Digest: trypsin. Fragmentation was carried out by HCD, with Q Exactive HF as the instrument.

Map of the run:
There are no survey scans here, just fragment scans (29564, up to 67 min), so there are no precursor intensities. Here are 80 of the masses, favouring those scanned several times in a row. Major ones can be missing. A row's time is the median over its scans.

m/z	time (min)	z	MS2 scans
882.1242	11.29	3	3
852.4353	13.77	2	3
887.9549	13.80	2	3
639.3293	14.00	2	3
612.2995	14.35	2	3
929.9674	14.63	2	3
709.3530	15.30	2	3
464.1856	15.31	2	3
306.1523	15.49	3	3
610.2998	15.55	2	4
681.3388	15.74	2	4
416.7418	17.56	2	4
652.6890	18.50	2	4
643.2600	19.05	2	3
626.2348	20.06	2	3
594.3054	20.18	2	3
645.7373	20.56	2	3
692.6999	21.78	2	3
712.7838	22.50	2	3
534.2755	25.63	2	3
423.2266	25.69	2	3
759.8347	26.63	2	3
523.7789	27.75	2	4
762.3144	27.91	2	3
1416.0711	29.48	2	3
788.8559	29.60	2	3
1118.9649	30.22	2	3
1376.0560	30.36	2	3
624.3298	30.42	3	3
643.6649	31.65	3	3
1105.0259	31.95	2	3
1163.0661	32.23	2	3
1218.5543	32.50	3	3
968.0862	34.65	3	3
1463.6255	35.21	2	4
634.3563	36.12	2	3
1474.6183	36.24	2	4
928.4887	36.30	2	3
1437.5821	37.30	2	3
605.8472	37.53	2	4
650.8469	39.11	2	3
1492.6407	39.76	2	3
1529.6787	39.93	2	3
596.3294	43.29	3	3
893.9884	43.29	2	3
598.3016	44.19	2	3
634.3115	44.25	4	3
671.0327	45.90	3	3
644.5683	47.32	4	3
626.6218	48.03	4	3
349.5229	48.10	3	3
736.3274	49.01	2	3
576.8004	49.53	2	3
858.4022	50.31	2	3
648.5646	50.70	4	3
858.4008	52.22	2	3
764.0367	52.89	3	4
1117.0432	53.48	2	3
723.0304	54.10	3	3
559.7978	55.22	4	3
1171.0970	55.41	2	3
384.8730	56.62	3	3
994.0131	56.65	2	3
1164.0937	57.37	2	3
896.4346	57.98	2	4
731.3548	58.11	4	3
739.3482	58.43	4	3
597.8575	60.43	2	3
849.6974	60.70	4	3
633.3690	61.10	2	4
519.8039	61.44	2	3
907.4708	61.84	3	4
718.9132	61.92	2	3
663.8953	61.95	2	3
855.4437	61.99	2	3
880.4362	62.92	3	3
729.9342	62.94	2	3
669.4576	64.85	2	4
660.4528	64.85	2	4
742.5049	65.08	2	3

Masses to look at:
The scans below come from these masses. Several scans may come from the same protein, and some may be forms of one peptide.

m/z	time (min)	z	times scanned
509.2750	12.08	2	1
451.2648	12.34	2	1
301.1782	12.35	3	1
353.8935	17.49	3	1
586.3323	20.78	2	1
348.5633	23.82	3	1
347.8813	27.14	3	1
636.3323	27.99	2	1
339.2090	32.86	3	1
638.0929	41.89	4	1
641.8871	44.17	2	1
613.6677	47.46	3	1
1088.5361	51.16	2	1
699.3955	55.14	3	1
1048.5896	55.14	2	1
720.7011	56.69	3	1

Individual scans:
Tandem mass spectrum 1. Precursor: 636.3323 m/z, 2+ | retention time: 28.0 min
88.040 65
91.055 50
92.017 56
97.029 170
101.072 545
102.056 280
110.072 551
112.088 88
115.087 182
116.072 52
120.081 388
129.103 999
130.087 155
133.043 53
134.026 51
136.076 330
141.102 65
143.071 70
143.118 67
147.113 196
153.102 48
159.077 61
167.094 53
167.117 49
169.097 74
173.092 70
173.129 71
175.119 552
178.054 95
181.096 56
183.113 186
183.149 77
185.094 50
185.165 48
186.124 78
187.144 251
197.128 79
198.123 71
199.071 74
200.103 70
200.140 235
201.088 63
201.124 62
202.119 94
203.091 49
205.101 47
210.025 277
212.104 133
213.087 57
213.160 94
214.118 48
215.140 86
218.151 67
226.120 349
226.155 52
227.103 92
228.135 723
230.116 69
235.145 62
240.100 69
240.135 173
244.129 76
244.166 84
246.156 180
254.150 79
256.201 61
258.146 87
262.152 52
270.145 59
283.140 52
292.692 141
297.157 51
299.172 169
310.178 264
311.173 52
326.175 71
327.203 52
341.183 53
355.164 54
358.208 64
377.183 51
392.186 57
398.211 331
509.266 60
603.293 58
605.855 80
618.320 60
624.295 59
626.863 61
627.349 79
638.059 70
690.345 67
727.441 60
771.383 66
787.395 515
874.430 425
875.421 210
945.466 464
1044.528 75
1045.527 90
Fragment ions: 175.119: y1 | 246.156: y2 | 690.345: y6 | 787.395: y7 | 874.430: y8 | 945.466: y9 | 1044.528: y10 | 228.135: b3 | 327.203: b4 | 101.072: a2 | 200.140: a3 | 240.135: internal VAS-H2O | 258.146: internal VAS | 102.056: Imm-E | 112.088: Imm-R-NH3 | 1045.527: y10 13C
Peptide: GAVVASPSVEEAR
ID confidence: 99%

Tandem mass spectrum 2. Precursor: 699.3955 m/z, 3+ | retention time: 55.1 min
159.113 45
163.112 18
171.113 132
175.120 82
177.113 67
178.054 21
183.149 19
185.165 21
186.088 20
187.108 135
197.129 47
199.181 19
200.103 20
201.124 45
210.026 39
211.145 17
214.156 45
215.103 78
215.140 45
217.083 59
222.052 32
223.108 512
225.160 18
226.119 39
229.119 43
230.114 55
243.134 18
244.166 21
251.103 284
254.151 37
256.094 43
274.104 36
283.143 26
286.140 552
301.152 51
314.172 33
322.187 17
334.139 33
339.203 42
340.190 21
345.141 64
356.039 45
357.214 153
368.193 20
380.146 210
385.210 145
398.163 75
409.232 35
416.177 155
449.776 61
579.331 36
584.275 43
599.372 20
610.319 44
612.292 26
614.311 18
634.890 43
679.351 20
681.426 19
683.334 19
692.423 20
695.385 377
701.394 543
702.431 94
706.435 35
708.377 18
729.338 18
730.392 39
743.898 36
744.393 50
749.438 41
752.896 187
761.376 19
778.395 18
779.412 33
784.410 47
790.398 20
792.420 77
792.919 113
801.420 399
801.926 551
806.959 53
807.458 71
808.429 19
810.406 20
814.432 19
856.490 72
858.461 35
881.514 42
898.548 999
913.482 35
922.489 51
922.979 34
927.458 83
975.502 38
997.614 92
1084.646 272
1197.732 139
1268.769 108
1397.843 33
Fragment ions: 175.120: y1 | 702.431: y7 | 898.548: y9 | 449.776: y9 2+ | 997.614: y10 | 1084.646: y11 | 1197.732: y12 | 599.372: y12 2+ | 1268.769: y13 | 634.890: y13 2+ | 749.438: y16 2+ | 806.959: y17 2+ | 856.490: y18 2+ | 171.113: b2 | 286.140: b3 | 385.210: b4 | 881.514: y9-NH3 | 810.406: b9-H2O | 357.214: a4 | 200.103: internal GAA | 230.114: internal TGA | 254.151: internal PVG | 256.094: internal DTG-H2O | 274.104: internal DTG | 301.152: internal TGAA | 314.172: internal DVV | 345.141: internal DTGA | 807.458: y17 2+ 13C
Peptide: GLDVVDTGAAISVPVGKATLGR
ID confidence: 99%

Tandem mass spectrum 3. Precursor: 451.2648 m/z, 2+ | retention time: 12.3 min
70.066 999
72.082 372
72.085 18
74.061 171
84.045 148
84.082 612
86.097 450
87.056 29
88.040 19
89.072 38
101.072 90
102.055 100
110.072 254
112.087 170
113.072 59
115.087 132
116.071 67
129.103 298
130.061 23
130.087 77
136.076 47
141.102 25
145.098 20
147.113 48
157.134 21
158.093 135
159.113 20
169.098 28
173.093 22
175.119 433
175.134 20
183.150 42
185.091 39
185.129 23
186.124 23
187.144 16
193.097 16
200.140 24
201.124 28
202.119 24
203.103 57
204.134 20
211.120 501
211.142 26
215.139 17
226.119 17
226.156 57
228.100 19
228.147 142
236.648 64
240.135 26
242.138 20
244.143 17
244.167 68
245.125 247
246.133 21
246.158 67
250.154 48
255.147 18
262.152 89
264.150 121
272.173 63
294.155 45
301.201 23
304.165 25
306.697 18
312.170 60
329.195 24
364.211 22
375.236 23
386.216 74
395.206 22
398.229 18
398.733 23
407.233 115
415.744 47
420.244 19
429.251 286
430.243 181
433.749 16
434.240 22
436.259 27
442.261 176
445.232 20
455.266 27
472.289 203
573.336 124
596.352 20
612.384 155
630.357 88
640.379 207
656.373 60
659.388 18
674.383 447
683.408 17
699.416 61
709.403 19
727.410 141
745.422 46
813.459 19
Fragment ions: 175.119: y1 | 262.152: y2 | 375.236: y3 | 472.289: y4 | 236.648: y4 2+ | 573.336: y5 | 674.383: y6 | 415.744: y7 2+ | 228.147: b2 | 329.195: b3 | 430.243: b4 | 264.150: b5 2+ | 640.379: b6 | 727.410: b7 | 364.211: b7 2+ | 158.093: y1-NH3 | 244.143: y2-H2O | 245.125: y2-NH3 | 455.266: y4-NH3 | 656.373: y6-H2O | 813.459: y7-NH3 | 407.233: y7-NH3 2+ | 211.120: b2-NH3 | 312.170: b3-NH3 | 255.147: b5-H2O 2+ | 709.403: b7-H2O | 301.201: a3 | 612.384: a6 | 699.416: a7 | 442.261: prec-H2O 2+ | 185.091: internal TT-H2O | 201.124: internal IS | 203.103: internal TT | 70.066: Imm-P | 74.061: Imm-T | 86.097: Imm-L/I | 112.087: Imm-R-NH3
Peptide: ARTTPISR
ID confidence: 99%

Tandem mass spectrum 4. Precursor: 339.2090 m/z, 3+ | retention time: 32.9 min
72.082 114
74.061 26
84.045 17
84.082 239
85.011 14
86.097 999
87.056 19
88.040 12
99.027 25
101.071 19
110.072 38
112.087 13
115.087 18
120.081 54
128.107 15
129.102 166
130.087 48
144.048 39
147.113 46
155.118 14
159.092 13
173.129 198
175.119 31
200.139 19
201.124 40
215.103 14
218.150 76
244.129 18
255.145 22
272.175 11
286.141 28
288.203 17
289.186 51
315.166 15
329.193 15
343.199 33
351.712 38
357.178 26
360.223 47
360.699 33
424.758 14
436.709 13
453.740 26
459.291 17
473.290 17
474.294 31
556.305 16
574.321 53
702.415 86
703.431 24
Fragment ions: 147.113: y1 | 74.061: y1 2+ | 218.150: y2 | 289.186: y3 | 360.223: y4 | 459.291: y5 | 574.321: y6 | 702.415: y7 | 351.712: y7 2+ | 201.124: b2 | 129.102: y1-H2O | 130.087: y1-NH3 | 200.139: y2-H2O | 343.199: y4-NH3 | 556.305: y6-H2O | 173.129: a2 | 215.103: internal DV | 244.129: internal KD | 286.141: internal DVA | 357.178: internal DVAA | 72.082: Imm-V | 84.082: Imm-K-NH3 | 86.097: Imm-L/I | 88.040: Imm-D
Peptide: LSIKDVAAAK
ID confidence: 99%

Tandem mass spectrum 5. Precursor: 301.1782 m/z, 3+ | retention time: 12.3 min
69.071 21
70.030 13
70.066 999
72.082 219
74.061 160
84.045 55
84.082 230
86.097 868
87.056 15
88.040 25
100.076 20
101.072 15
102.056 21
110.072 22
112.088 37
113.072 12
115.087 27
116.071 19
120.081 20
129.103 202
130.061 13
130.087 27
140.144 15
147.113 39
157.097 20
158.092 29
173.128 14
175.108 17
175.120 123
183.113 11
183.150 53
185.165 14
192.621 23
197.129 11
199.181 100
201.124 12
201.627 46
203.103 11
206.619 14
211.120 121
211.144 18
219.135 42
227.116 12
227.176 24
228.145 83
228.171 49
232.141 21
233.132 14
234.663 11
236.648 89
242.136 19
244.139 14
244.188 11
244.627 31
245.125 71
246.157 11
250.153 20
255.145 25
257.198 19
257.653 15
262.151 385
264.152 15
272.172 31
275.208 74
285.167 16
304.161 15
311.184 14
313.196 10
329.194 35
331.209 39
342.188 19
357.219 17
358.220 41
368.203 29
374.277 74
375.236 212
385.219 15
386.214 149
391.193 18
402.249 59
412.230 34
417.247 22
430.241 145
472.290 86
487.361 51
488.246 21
The same neutral mass as scan 3, at another charge and at about the same time. Recurring here: that scan's b3, b4, b5 2+, y1, y2, y3, y4 and y4 2+.
Fragment ions: 175.120: y1 | 262.151: y2 | 375.236: y3 | 472.290: y4 | 236.648: y4 2+ | 228.145: b2 | 329.194: b3 | 430.241: b4 | 264.152: b5 2+ | 158.092: y1-NH3 | 244.139: y2-H2O | 245.125: y2-NH3 | 211.120: b2-NH3 | 311.184: b3-H2O | 412.230: b4-H2O | 206.619: b4-H2O 2+ | 255.145: b5-H2O 2+ | 402.249: a4 | 173.128: internal IS-CO | 175.108: internal TT-CO | 183.113: internal IS-H2O | 183.150: internal PI-CO | 201.124: internal IS | 203.103: internal TT | 211.144: internal PI | 70.066: Imm-P | 74.061: Imm-T | 86.097: Imm-L/I | 112.088: Imm-R-NH3
Peptide: ARTTPISR
ID confidence: 99%

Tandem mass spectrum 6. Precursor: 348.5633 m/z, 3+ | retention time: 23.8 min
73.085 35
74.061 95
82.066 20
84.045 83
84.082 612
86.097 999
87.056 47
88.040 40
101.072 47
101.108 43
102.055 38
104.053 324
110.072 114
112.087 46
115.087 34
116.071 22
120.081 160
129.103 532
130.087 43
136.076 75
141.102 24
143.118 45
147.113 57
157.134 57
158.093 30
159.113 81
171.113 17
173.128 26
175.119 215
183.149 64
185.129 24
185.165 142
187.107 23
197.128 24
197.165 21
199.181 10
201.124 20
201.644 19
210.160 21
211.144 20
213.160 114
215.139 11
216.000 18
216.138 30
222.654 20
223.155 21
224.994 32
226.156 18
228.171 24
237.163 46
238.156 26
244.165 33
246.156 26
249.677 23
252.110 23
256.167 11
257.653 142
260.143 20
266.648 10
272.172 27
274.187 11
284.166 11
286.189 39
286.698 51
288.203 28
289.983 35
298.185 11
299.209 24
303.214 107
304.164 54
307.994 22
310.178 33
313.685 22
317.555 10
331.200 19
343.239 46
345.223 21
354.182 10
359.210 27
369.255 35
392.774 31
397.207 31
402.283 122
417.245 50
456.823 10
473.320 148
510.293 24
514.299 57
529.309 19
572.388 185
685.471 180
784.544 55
Fragment ions: 175.119: y1 | 303.214: y2 | 402.283: y3 | 201.644: y3 2+ | 473.320: y4 | 237.163: y4 2+ | 572.388: y5 | 286.698: y5 2+ | 685.471: y6 | 343.239: y6 2+ | 784.544: y7 | 392.774: y7 2+ | 456.823: y8 2+ | 260.143: b2 | 359.210: b3 | 286.189: b5 2+ | 158.093: y1-NH3 | 143.118: internal VA-CO | 171.113: internal VA | 185.165: internal VL-CO | 213.160: internal VL | 228.171: internal KV | 299.209: internal AVK | 84.082: Imm-K-NH3 | 86.097: Imm-L/I | 101.108: Imm-K | 104.053: Imm-M | 112.087: Imm-R-NH3
Peptide: MKVLVAVKR
ID confidence: 99%

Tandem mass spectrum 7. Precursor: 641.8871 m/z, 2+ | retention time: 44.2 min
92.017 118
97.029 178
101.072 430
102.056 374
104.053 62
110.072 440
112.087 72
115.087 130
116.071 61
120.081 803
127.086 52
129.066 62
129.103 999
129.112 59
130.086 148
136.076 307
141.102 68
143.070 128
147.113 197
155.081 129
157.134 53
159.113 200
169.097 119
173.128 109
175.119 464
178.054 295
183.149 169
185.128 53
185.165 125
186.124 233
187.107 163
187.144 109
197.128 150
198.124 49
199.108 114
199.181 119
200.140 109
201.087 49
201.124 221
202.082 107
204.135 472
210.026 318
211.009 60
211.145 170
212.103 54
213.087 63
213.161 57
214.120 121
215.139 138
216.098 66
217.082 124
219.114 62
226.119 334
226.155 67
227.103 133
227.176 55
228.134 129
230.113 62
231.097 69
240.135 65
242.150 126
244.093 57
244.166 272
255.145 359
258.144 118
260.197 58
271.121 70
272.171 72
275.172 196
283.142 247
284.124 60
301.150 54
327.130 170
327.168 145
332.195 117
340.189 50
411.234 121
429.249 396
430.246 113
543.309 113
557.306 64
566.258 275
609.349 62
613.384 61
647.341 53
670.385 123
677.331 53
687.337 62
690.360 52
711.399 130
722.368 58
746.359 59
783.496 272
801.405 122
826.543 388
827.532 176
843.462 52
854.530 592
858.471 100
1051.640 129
Fragment ions: 147.113: y1 | 204.135: y2 | 275.172: y3 | 332.195: y4 | 429.249: y5 | 557.306: y7 | 670.385: y8 | 613.384: b5 | 783.496: b7 | 854.530: b8 | 129.103: y1-H2O | 130.086: y1-NH3 | 186.124: y2-H2O | 187.107: y2-NH3 | 258.144: y3-NH3 | 271.121: b2-NH3 | 104.053: Imm-M | 112.087: Imm-R-NH3 | 129.112: Imm-R
Peptide: MRVILLGAPGAGK
ID confidence: 99%

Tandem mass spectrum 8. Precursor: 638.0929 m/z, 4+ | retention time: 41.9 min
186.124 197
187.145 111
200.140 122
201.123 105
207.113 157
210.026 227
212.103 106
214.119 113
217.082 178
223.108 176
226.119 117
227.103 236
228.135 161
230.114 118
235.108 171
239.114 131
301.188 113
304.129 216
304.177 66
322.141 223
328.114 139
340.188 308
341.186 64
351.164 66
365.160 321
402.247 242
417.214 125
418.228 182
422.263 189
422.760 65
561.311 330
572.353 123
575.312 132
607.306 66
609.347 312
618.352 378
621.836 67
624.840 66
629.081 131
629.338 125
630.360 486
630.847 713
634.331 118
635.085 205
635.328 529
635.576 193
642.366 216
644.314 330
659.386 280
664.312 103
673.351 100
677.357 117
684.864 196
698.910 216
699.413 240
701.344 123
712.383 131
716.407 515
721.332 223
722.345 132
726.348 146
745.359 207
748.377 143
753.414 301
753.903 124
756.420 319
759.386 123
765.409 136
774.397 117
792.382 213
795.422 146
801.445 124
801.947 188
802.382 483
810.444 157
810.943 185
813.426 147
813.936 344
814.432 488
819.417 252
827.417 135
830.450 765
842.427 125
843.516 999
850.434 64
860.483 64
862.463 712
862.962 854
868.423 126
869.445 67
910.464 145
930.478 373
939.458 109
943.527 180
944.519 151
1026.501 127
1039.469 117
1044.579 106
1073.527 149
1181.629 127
Fragment ions: 402.247: y4 | 572.353: y6 | 659.386: y7 | 716.407: y8 | 830.450: y9 | 943.527: y10 | 1044.579: y11 | 1181.629: y12 | 810.444: y16 2+ | 801.445: y23 3+ | 304.177: b2 | 418.228: b3 | 644.314: b5 | 745.359: b6 | 802.382: b7 | 930.478: b8 | 635.328: b11 2+ | 684.864: b12 2+ | 642.366: y7-NH3 | 813.426: y9-NH3 | 753.414: y15-NH3 2+ | 801.947: y16-NH3 2+ | 944.519: y19-H2O 2+ | 795.422: b14-NH3 2+ | 228.135: internal AVG | 340.188: internal PEL | 677.357: internal PELVHT | 810.943: y16 2+ 13C
Peptide: FRNPETGKPELVHTLNGSGLAVGR
ID confidence: 99%

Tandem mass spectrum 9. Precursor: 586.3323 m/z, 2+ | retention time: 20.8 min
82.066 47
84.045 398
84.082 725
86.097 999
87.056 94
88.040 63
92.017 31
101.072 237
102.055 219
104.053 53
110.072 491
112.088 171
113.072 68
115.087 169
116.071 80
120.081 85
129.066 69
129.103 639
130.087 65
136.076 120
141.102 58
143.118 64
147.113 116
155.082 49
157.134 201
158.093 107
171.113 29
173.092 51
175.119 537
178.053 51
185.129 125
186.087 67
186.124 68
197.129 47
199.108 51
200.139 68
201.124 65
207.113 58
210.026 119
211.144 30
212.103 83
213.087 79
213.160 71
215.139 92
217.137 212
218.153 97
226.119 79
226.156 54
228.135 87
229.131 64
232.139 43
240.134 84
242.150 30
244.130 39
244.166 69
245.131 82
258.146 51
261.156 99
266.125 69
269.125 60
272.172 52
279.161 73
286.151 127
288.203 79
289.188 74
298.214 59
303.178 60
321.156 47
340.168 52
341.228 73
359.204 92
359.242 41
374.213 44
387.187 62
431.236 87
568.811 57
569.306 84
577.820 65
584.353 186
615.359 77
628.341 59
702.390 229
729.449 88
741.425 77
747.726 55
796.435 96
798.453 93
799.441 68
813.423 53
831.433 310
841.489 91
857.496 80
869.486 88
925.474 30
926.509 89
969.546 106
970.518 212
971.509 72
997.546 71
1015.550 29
Fragment ions: 175.119: y1 | 303.178: y3 | 374.213: y4 | 431.236: y5 | 615.359: y7 | 702.390: y8 | 831.433: y9 | 185.129: b2 | 341.228: b3 | 628.341: b6 | 741.425: b7 | 798.453: b8 | 869.486: b9 | 926.509: b10 | 997.546: b11 | 158.093: y1-NH3 | 229.131: y2-NH3 | 286.151: y3-NH3 | 813.423: y9-H2O | 157.134: a2 | 841.489: a9 | 969.546: a11 | 577.820: prec-NH3 2+ | 186.087: internal GAG | 242.150: internal ALG | 84.045: Imm-E-H2O | 86.097: Imm-L/I | 102.055: Imm-E | 112.088: Imm-R-NH3
Peptide: AIRESALGAGAR
ID confidence: 99%

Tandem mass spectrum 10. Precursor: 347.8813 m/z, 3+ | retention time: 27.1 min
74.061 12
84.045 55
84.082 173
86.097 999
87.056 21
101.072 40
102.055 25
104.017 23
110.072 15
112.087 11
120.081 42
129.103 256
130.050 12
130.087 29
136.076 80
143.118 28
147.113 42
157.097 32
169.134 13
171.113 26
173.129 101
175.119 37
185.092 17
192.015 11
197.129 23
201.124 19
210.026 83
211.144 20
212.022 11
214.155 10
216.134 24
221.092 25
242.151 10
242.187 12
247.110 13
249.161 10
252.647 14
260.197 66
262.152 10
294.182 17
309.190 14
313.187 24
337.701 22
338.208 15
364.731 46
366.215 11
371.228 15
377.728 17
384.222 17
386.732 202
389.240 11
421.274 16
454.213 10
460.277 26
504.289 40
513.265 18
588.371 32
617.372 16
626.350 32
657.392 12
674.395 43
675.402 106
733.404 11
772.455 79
Fragment ions: 147.113: y1 | 74.061: y1 2+ | 260.197: y2 | 389.240: y3 | 460.277: y4 | 588.371: y5 | 675.402: y6 | 338.208: y6 2+ | 772.455: y7 | 386.732: y7 2+ | 171.113: b2 | 129.103: y1-H2O | 130.087: y1-NH3 | 371.228: y3-H2O | 657.392: y6-H2O | 377.728: y7-H2O 2+ | 143.118: a2 | 242.187: a3 | 157.097: internal GV | 169.134: internal VP-CO | 185.092: internal PS | 197.129: internal VP | 216.134: internal SK | 313.187: internal PSK | 384.222: internal PSKA | 513.265: internal PSKAE | 626.350: internal PSKAEL | 84.045: Imm-E-H2O | 84.082: Imm-K-NH3 | 86.097: Imm-L/I | 102.055: Imm-E
Peptide: LGVPSKAELK
ID confidence: 99%

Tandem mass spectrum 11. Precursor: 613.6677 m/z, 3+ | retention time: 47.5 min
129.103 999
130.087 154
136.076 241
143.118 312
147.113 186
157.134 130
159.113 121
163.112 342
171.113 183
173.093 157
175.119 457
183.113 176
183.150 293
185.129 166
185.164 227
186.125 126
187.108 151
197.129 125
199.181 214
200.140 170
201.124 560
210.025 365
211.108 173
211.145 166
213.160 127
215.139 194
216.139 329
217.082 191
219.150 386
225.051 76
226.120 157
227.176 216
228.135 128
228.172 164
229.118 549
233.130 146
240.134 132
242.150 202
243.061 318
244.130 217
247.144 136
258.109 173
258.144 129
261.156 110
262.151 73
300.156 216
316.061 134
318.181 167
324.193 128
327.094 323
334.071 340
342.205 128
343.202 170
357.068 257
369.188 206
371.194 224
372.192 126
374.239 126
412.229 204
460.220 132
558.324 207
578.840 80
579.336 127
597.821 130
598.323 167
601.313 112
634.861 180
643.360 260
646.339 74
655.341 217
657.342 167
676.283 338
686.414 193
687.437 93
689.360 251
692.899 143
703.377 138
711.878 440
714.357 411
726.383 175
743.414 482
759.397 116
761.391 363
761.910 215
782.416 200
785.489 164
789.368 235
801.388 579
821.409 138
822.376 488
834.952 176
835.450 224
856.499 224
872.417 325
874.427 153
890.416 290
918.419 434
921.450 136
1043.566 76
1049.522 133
Fragment ions: 147.113: y1 | 261.156: y2 | 374.239: y3 | 782.416: y6 | 597.821: y10 2+ | 655.341: y11 2+ | 711.878: y12 2+ | 834.952: y14 2+ | 171.113: b2 | 318.181: b3 | 129.103: y1-H2O | 130.087: y1-NH3 | 244.130: y2-NH3 | 646.339: y11-H2O 2+ | 143.118: a2 | 598.323: y10 2+ 13C | 835.450: y14 2+ 13C
Peptide: AVFVLDGQNLRHDLNK
ID confidence: 90%

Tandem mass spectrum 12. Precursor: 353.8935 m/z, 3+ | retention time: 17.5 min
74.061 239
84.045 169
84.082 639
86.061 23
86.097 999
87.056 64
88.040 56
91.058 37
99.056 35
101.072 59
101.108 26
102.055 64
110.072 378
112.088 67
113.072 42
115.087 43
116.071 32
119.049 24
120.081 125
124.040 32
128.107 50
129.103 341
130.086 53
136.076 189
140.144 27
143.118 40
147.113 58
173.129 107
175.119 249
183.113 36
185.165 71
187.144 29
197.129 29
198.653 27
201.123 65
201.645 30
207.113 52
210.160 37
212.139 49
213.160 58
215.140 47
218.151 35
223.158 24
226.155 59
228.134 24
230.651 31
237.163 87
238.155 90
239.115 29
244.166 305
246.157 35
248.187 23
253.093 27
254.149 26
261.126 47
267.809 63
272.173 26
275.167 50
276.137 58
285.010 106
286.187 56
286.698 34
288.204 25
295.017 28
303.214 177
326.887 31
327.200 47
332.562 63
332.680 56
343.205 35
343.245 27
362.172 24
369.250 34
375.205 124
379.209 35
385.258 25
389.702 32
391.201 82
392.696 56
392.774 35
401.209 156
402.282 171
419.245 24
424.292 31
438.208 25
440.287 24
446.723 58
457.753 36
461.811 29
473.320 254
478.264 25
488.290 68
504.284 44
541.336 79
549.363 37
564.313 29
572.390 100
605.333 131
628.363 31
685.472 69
Relative to scan 6, the neutral mass is about 15.99 Da heavier. Recurring here: scan 6's y3, y3 2+, y4, y4 2+, y5, y5 2+, y6 and y7 2+. Shifted by that mass: scan 6's b2 to 276.137, b3 to 375.205.
Fragment ions: 175.119: y1 | 303.214: y2 | 402.282: y3 | 201.645: y3 2+ | 473.320: y4 | 237.163: y4 2+ | 572.390: y5 | 286.698: y5 2+ | 685.472: y6 | 392.774: y7 2+ | 276.137: b2 | 375.205: b3 | 488.290: b4 | 286.187: y2-NH3 | 385.258: y3-NH3 | 212.139: b2-CH4SO | 424.292: b4-CH4SO | 332.562: prec-CH4SO 3+ | 84.082: Imm-K-NH3 | 86.097: Imm-L/I | 101.108: Imm-K | 112.088: Imm-R-NH3
Peptide: M[+15.9949]KVLVAVKR
ID confidence: 99%

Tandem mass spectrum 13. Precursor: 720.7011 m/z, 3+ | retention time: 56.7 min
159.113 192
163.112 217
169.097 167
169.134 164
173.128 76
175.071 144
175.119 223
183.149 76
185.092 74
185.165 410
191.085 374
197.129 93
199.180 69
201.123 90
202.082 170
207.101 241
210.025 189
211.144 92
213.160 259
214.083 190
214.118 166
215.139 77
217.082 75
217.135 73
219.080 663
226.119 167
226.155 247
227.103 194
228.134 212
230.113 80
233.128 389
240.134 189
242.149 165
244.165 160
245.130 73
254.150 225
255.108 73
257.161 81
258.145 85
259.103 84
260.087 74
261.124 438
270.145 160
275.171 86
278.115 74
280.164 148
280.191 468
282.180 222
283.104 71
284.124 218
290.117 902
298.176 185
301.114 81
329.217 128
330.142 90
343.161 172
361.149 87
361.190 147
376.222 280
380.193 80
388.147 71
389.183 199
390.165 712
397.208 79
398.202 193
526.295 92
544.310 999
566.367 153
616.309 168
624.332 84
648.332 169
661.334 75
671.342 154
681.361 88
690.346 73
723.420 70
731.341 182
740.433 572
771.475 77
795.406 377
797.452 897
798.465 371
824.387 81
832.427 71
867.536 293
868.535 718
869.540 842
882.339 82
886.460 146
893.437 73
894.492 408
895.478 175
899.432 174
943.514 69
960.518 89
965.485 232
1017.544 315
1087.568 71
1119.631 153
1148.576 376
Fragment ions: 275.171: y2 | 376.222: y3 | 544.310: y5 | 740.433: y7 | 797.452: y8 | 960.518: y9 | 1017.544: y10 | 1148.576: y11 | 886.460: y18 2+ | 624.332: y19 3+ | 219.080: b2 | 290.117: b3 | 389.183: b4 | 616.309: b7 | 731.341: b8 | 899.432: b10 | 257.161: y2-H2O | 258.145: y2-NH3 | 526.295: y5-H2O | 191.085: a2 | 361.190: a4 | 228.134: internal VAG | 242.149: internal AVA | 254.150: internal GPV | 270.145: internal PAT | 278.115: internal GYG | 282.180: internal PAI | 284.124: internal DPA | 343.161: internal AGVD | 397.208: internal DPAI | 398.202: internal PATQ
Peptide: SMAVAGVDPAIMGYGPVPATQK
ID confidence: 99%

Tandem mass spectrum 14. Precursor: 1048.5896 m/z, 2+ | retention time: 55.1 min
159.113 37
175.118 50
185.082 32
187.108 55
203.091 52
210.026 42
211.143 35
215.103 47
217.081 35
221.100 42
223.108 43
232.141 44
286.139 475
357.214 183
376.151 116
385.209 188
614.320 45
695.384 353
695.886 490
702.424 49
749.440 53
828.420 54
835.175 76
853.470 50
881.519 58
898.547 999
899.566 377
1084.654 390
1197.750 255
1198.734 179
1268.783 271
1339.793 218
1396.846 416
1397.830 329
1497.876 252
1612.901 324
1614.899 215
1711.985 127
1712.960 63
The same neutral mass as scan 2, in a different charge state and at about the same time. Recurring here: that scan's b4, y1, y7, y9, y11, y12, y13 and y16 2+.
Fragment ions: 175.118: y1 | 232.141: y2 | 702.424: y7 | 898.547: y9 | 1084.654: y11 | 1197.750: y12 | 1268.783: y13 | 1339.793: y14 | 1396.846: y15 | 1497.876: y16 | 749.440: y16 2+ | 1612.901: y17 | 1711.985: y18 | 286.139: b3 | 385.209: b4 | 828.420: b9 | 881.519: y9-NH3 | 357.214: a4 | 159.113: internal SV-CO | 187.108: internal SV | 215.103: internal DV | 217.081: internal DT
Peptide: GLDVVDTGAAISVPVGKATLGR
ID confidence: 99%

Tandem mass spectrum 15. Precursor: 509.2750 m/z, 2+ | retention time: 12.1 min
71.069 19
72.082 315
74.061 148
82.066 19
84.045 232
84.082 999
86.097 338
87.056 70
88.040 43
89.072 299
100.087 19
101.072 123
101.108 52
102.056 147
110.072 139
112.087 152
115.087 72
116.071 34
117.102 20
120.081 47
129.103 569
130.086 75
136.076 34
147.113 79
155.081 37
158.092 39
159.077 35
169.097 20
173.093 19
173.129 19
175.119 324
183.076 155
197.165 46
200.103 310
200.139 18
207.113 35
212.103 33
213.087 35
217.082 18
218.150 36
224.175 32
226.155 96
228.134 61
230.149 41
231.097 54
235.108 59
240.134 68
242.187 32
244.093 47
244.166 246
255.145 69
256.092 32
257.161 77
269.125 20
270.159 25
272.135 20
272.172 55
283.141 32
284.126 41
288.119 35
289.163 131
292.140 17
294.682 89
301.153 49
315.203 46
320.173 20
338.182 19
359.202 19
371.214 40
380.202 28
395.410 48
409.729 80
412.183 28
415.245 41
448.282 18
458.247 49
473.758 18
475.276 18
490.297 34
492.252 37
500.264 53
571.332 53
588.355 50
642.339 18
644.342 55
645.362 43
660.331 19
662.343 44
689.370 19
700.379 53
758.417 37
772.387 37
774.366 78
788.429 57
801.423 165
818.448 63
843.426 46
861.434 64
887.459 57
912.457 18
Fragment ions: 175.119: y1 | 475.276: y4 | 588.355: y5 | 294.682: y5 2+ | 359.202: y6 2+ | 818.448: y7 | 409.729: y7 2+ | 473.758: y8 2+ | 200.103: b2 | 301.153: b3 | 843.426: b8 | 158.092: y1-NH3 | 371.214: y3-NH3 | 458.247: y4-NH3 | 571.332: y5-NH3 | 700.379: y6-NH3 | 801.423: y7-NH3 | 183.076: b2-NH3 | 283.141: b3-H2O | 284.126: b3-NH3 | 412.183: b4-H2O | 500.264: prec-H2O 2+ | 74.061: Imm-T | 84.045: Imm-E-H2O | 86.097: Imm-L/I | 101.072: Imm-Q | 102.056: Imm-E | 112.087: Imm-R-NH3
Peptide: AQTELSGRR
ID confidence: 90%

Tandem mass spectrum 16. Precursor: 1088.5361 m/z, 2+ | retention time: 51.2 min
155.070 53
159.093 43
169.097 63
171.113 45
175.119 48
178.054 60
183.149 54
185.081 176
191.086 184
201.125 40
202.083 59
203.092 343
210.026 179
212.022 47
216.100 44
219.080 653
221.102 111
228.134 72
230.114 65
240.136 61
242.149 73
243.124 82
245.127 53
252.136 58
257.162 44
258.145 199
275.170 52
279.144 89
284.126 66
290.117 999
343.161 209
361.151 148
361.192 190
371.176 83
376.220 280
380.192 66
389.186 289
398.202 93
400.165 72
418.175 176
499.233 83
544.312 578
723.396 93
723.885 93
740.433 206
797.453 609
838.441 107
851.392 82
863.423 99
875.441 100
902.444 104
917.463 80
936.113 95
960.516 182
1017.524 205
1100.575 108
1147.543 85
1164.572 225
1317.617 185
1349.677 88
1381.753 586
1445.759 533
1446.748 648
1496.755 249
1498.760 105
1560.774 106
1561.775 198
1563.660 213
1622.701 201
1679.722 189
Compared with scan 13, this peptide measures about 15.98 Da heavier. Recurring here: scan 13's b3, b4, y2, y3, y5, y7, y8 and y9. Moved by the same mass: that scan's y11 to 1164.572.
Fragment ions: 275.170: y2 | 376.220: y3 | 544.312: y5 | 740.433: y7 | 797.453: y8 | 960.516: y9 | 1164.572: y11 | 1445.759: y14 | 1560.774: y15 | 219.080: b2 | 290.117: b3 | 389.186: b4 | 257.162: y2-H2O | 258.145: y2-NH3 | 1100.575: y11-CH4SO | 1147.543: y11-NH3 | 1381.753: y14-CH4SO | 371.176: b4-H2O | 499.233: b6-H2O | 191.086: a2 | 361.192: a4 | 169.097: internal PA | 171.113: internal AV | 228.134: internal VAG | 230.114: internal TQ | 242.149: internal AVA | 284.126: internal DPA | 343.161: internal AGVD | 398.202: internal PATQ | 1561.775: y15 13C
Peptide: SMAVAGVDPAIM[+15.9949]GYGPVPATQK
ID confidence: 99%

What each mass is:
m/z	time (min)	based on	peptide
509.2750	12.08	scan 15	AQTELSGRR
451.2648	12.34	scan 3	ARTTPISR
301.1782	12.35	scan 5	ARTTPISR
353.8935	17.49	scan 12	M[+15.9949]KVLVAVKR
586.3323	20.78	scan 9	AIRESALGAGAR
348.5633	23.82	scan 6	MKVLVAVKR
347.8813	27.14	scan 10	LGVPSKAELK
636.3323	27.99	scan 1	GAVVASPSVEEAR
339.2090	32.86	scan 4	LSIKDVAAAK
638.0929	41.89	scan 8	FRNPETGKPELVHTLNGSGLAVGR
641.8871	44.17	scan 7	MRVILLGAPGAGK
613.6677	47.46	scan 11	AVFVLDGQNLRHDLNK
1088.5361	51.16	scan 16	SMAVAGVDPAIM[+15.9949]GYGPVPATQK
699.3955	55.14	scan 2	GLDVVDTGAAISVPVGKATLGR
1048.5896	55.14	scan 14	GLDVVDTGAAISVPVGKATLGR
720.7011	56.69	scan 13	SMAVAGVDPAIMGYGPVPATQK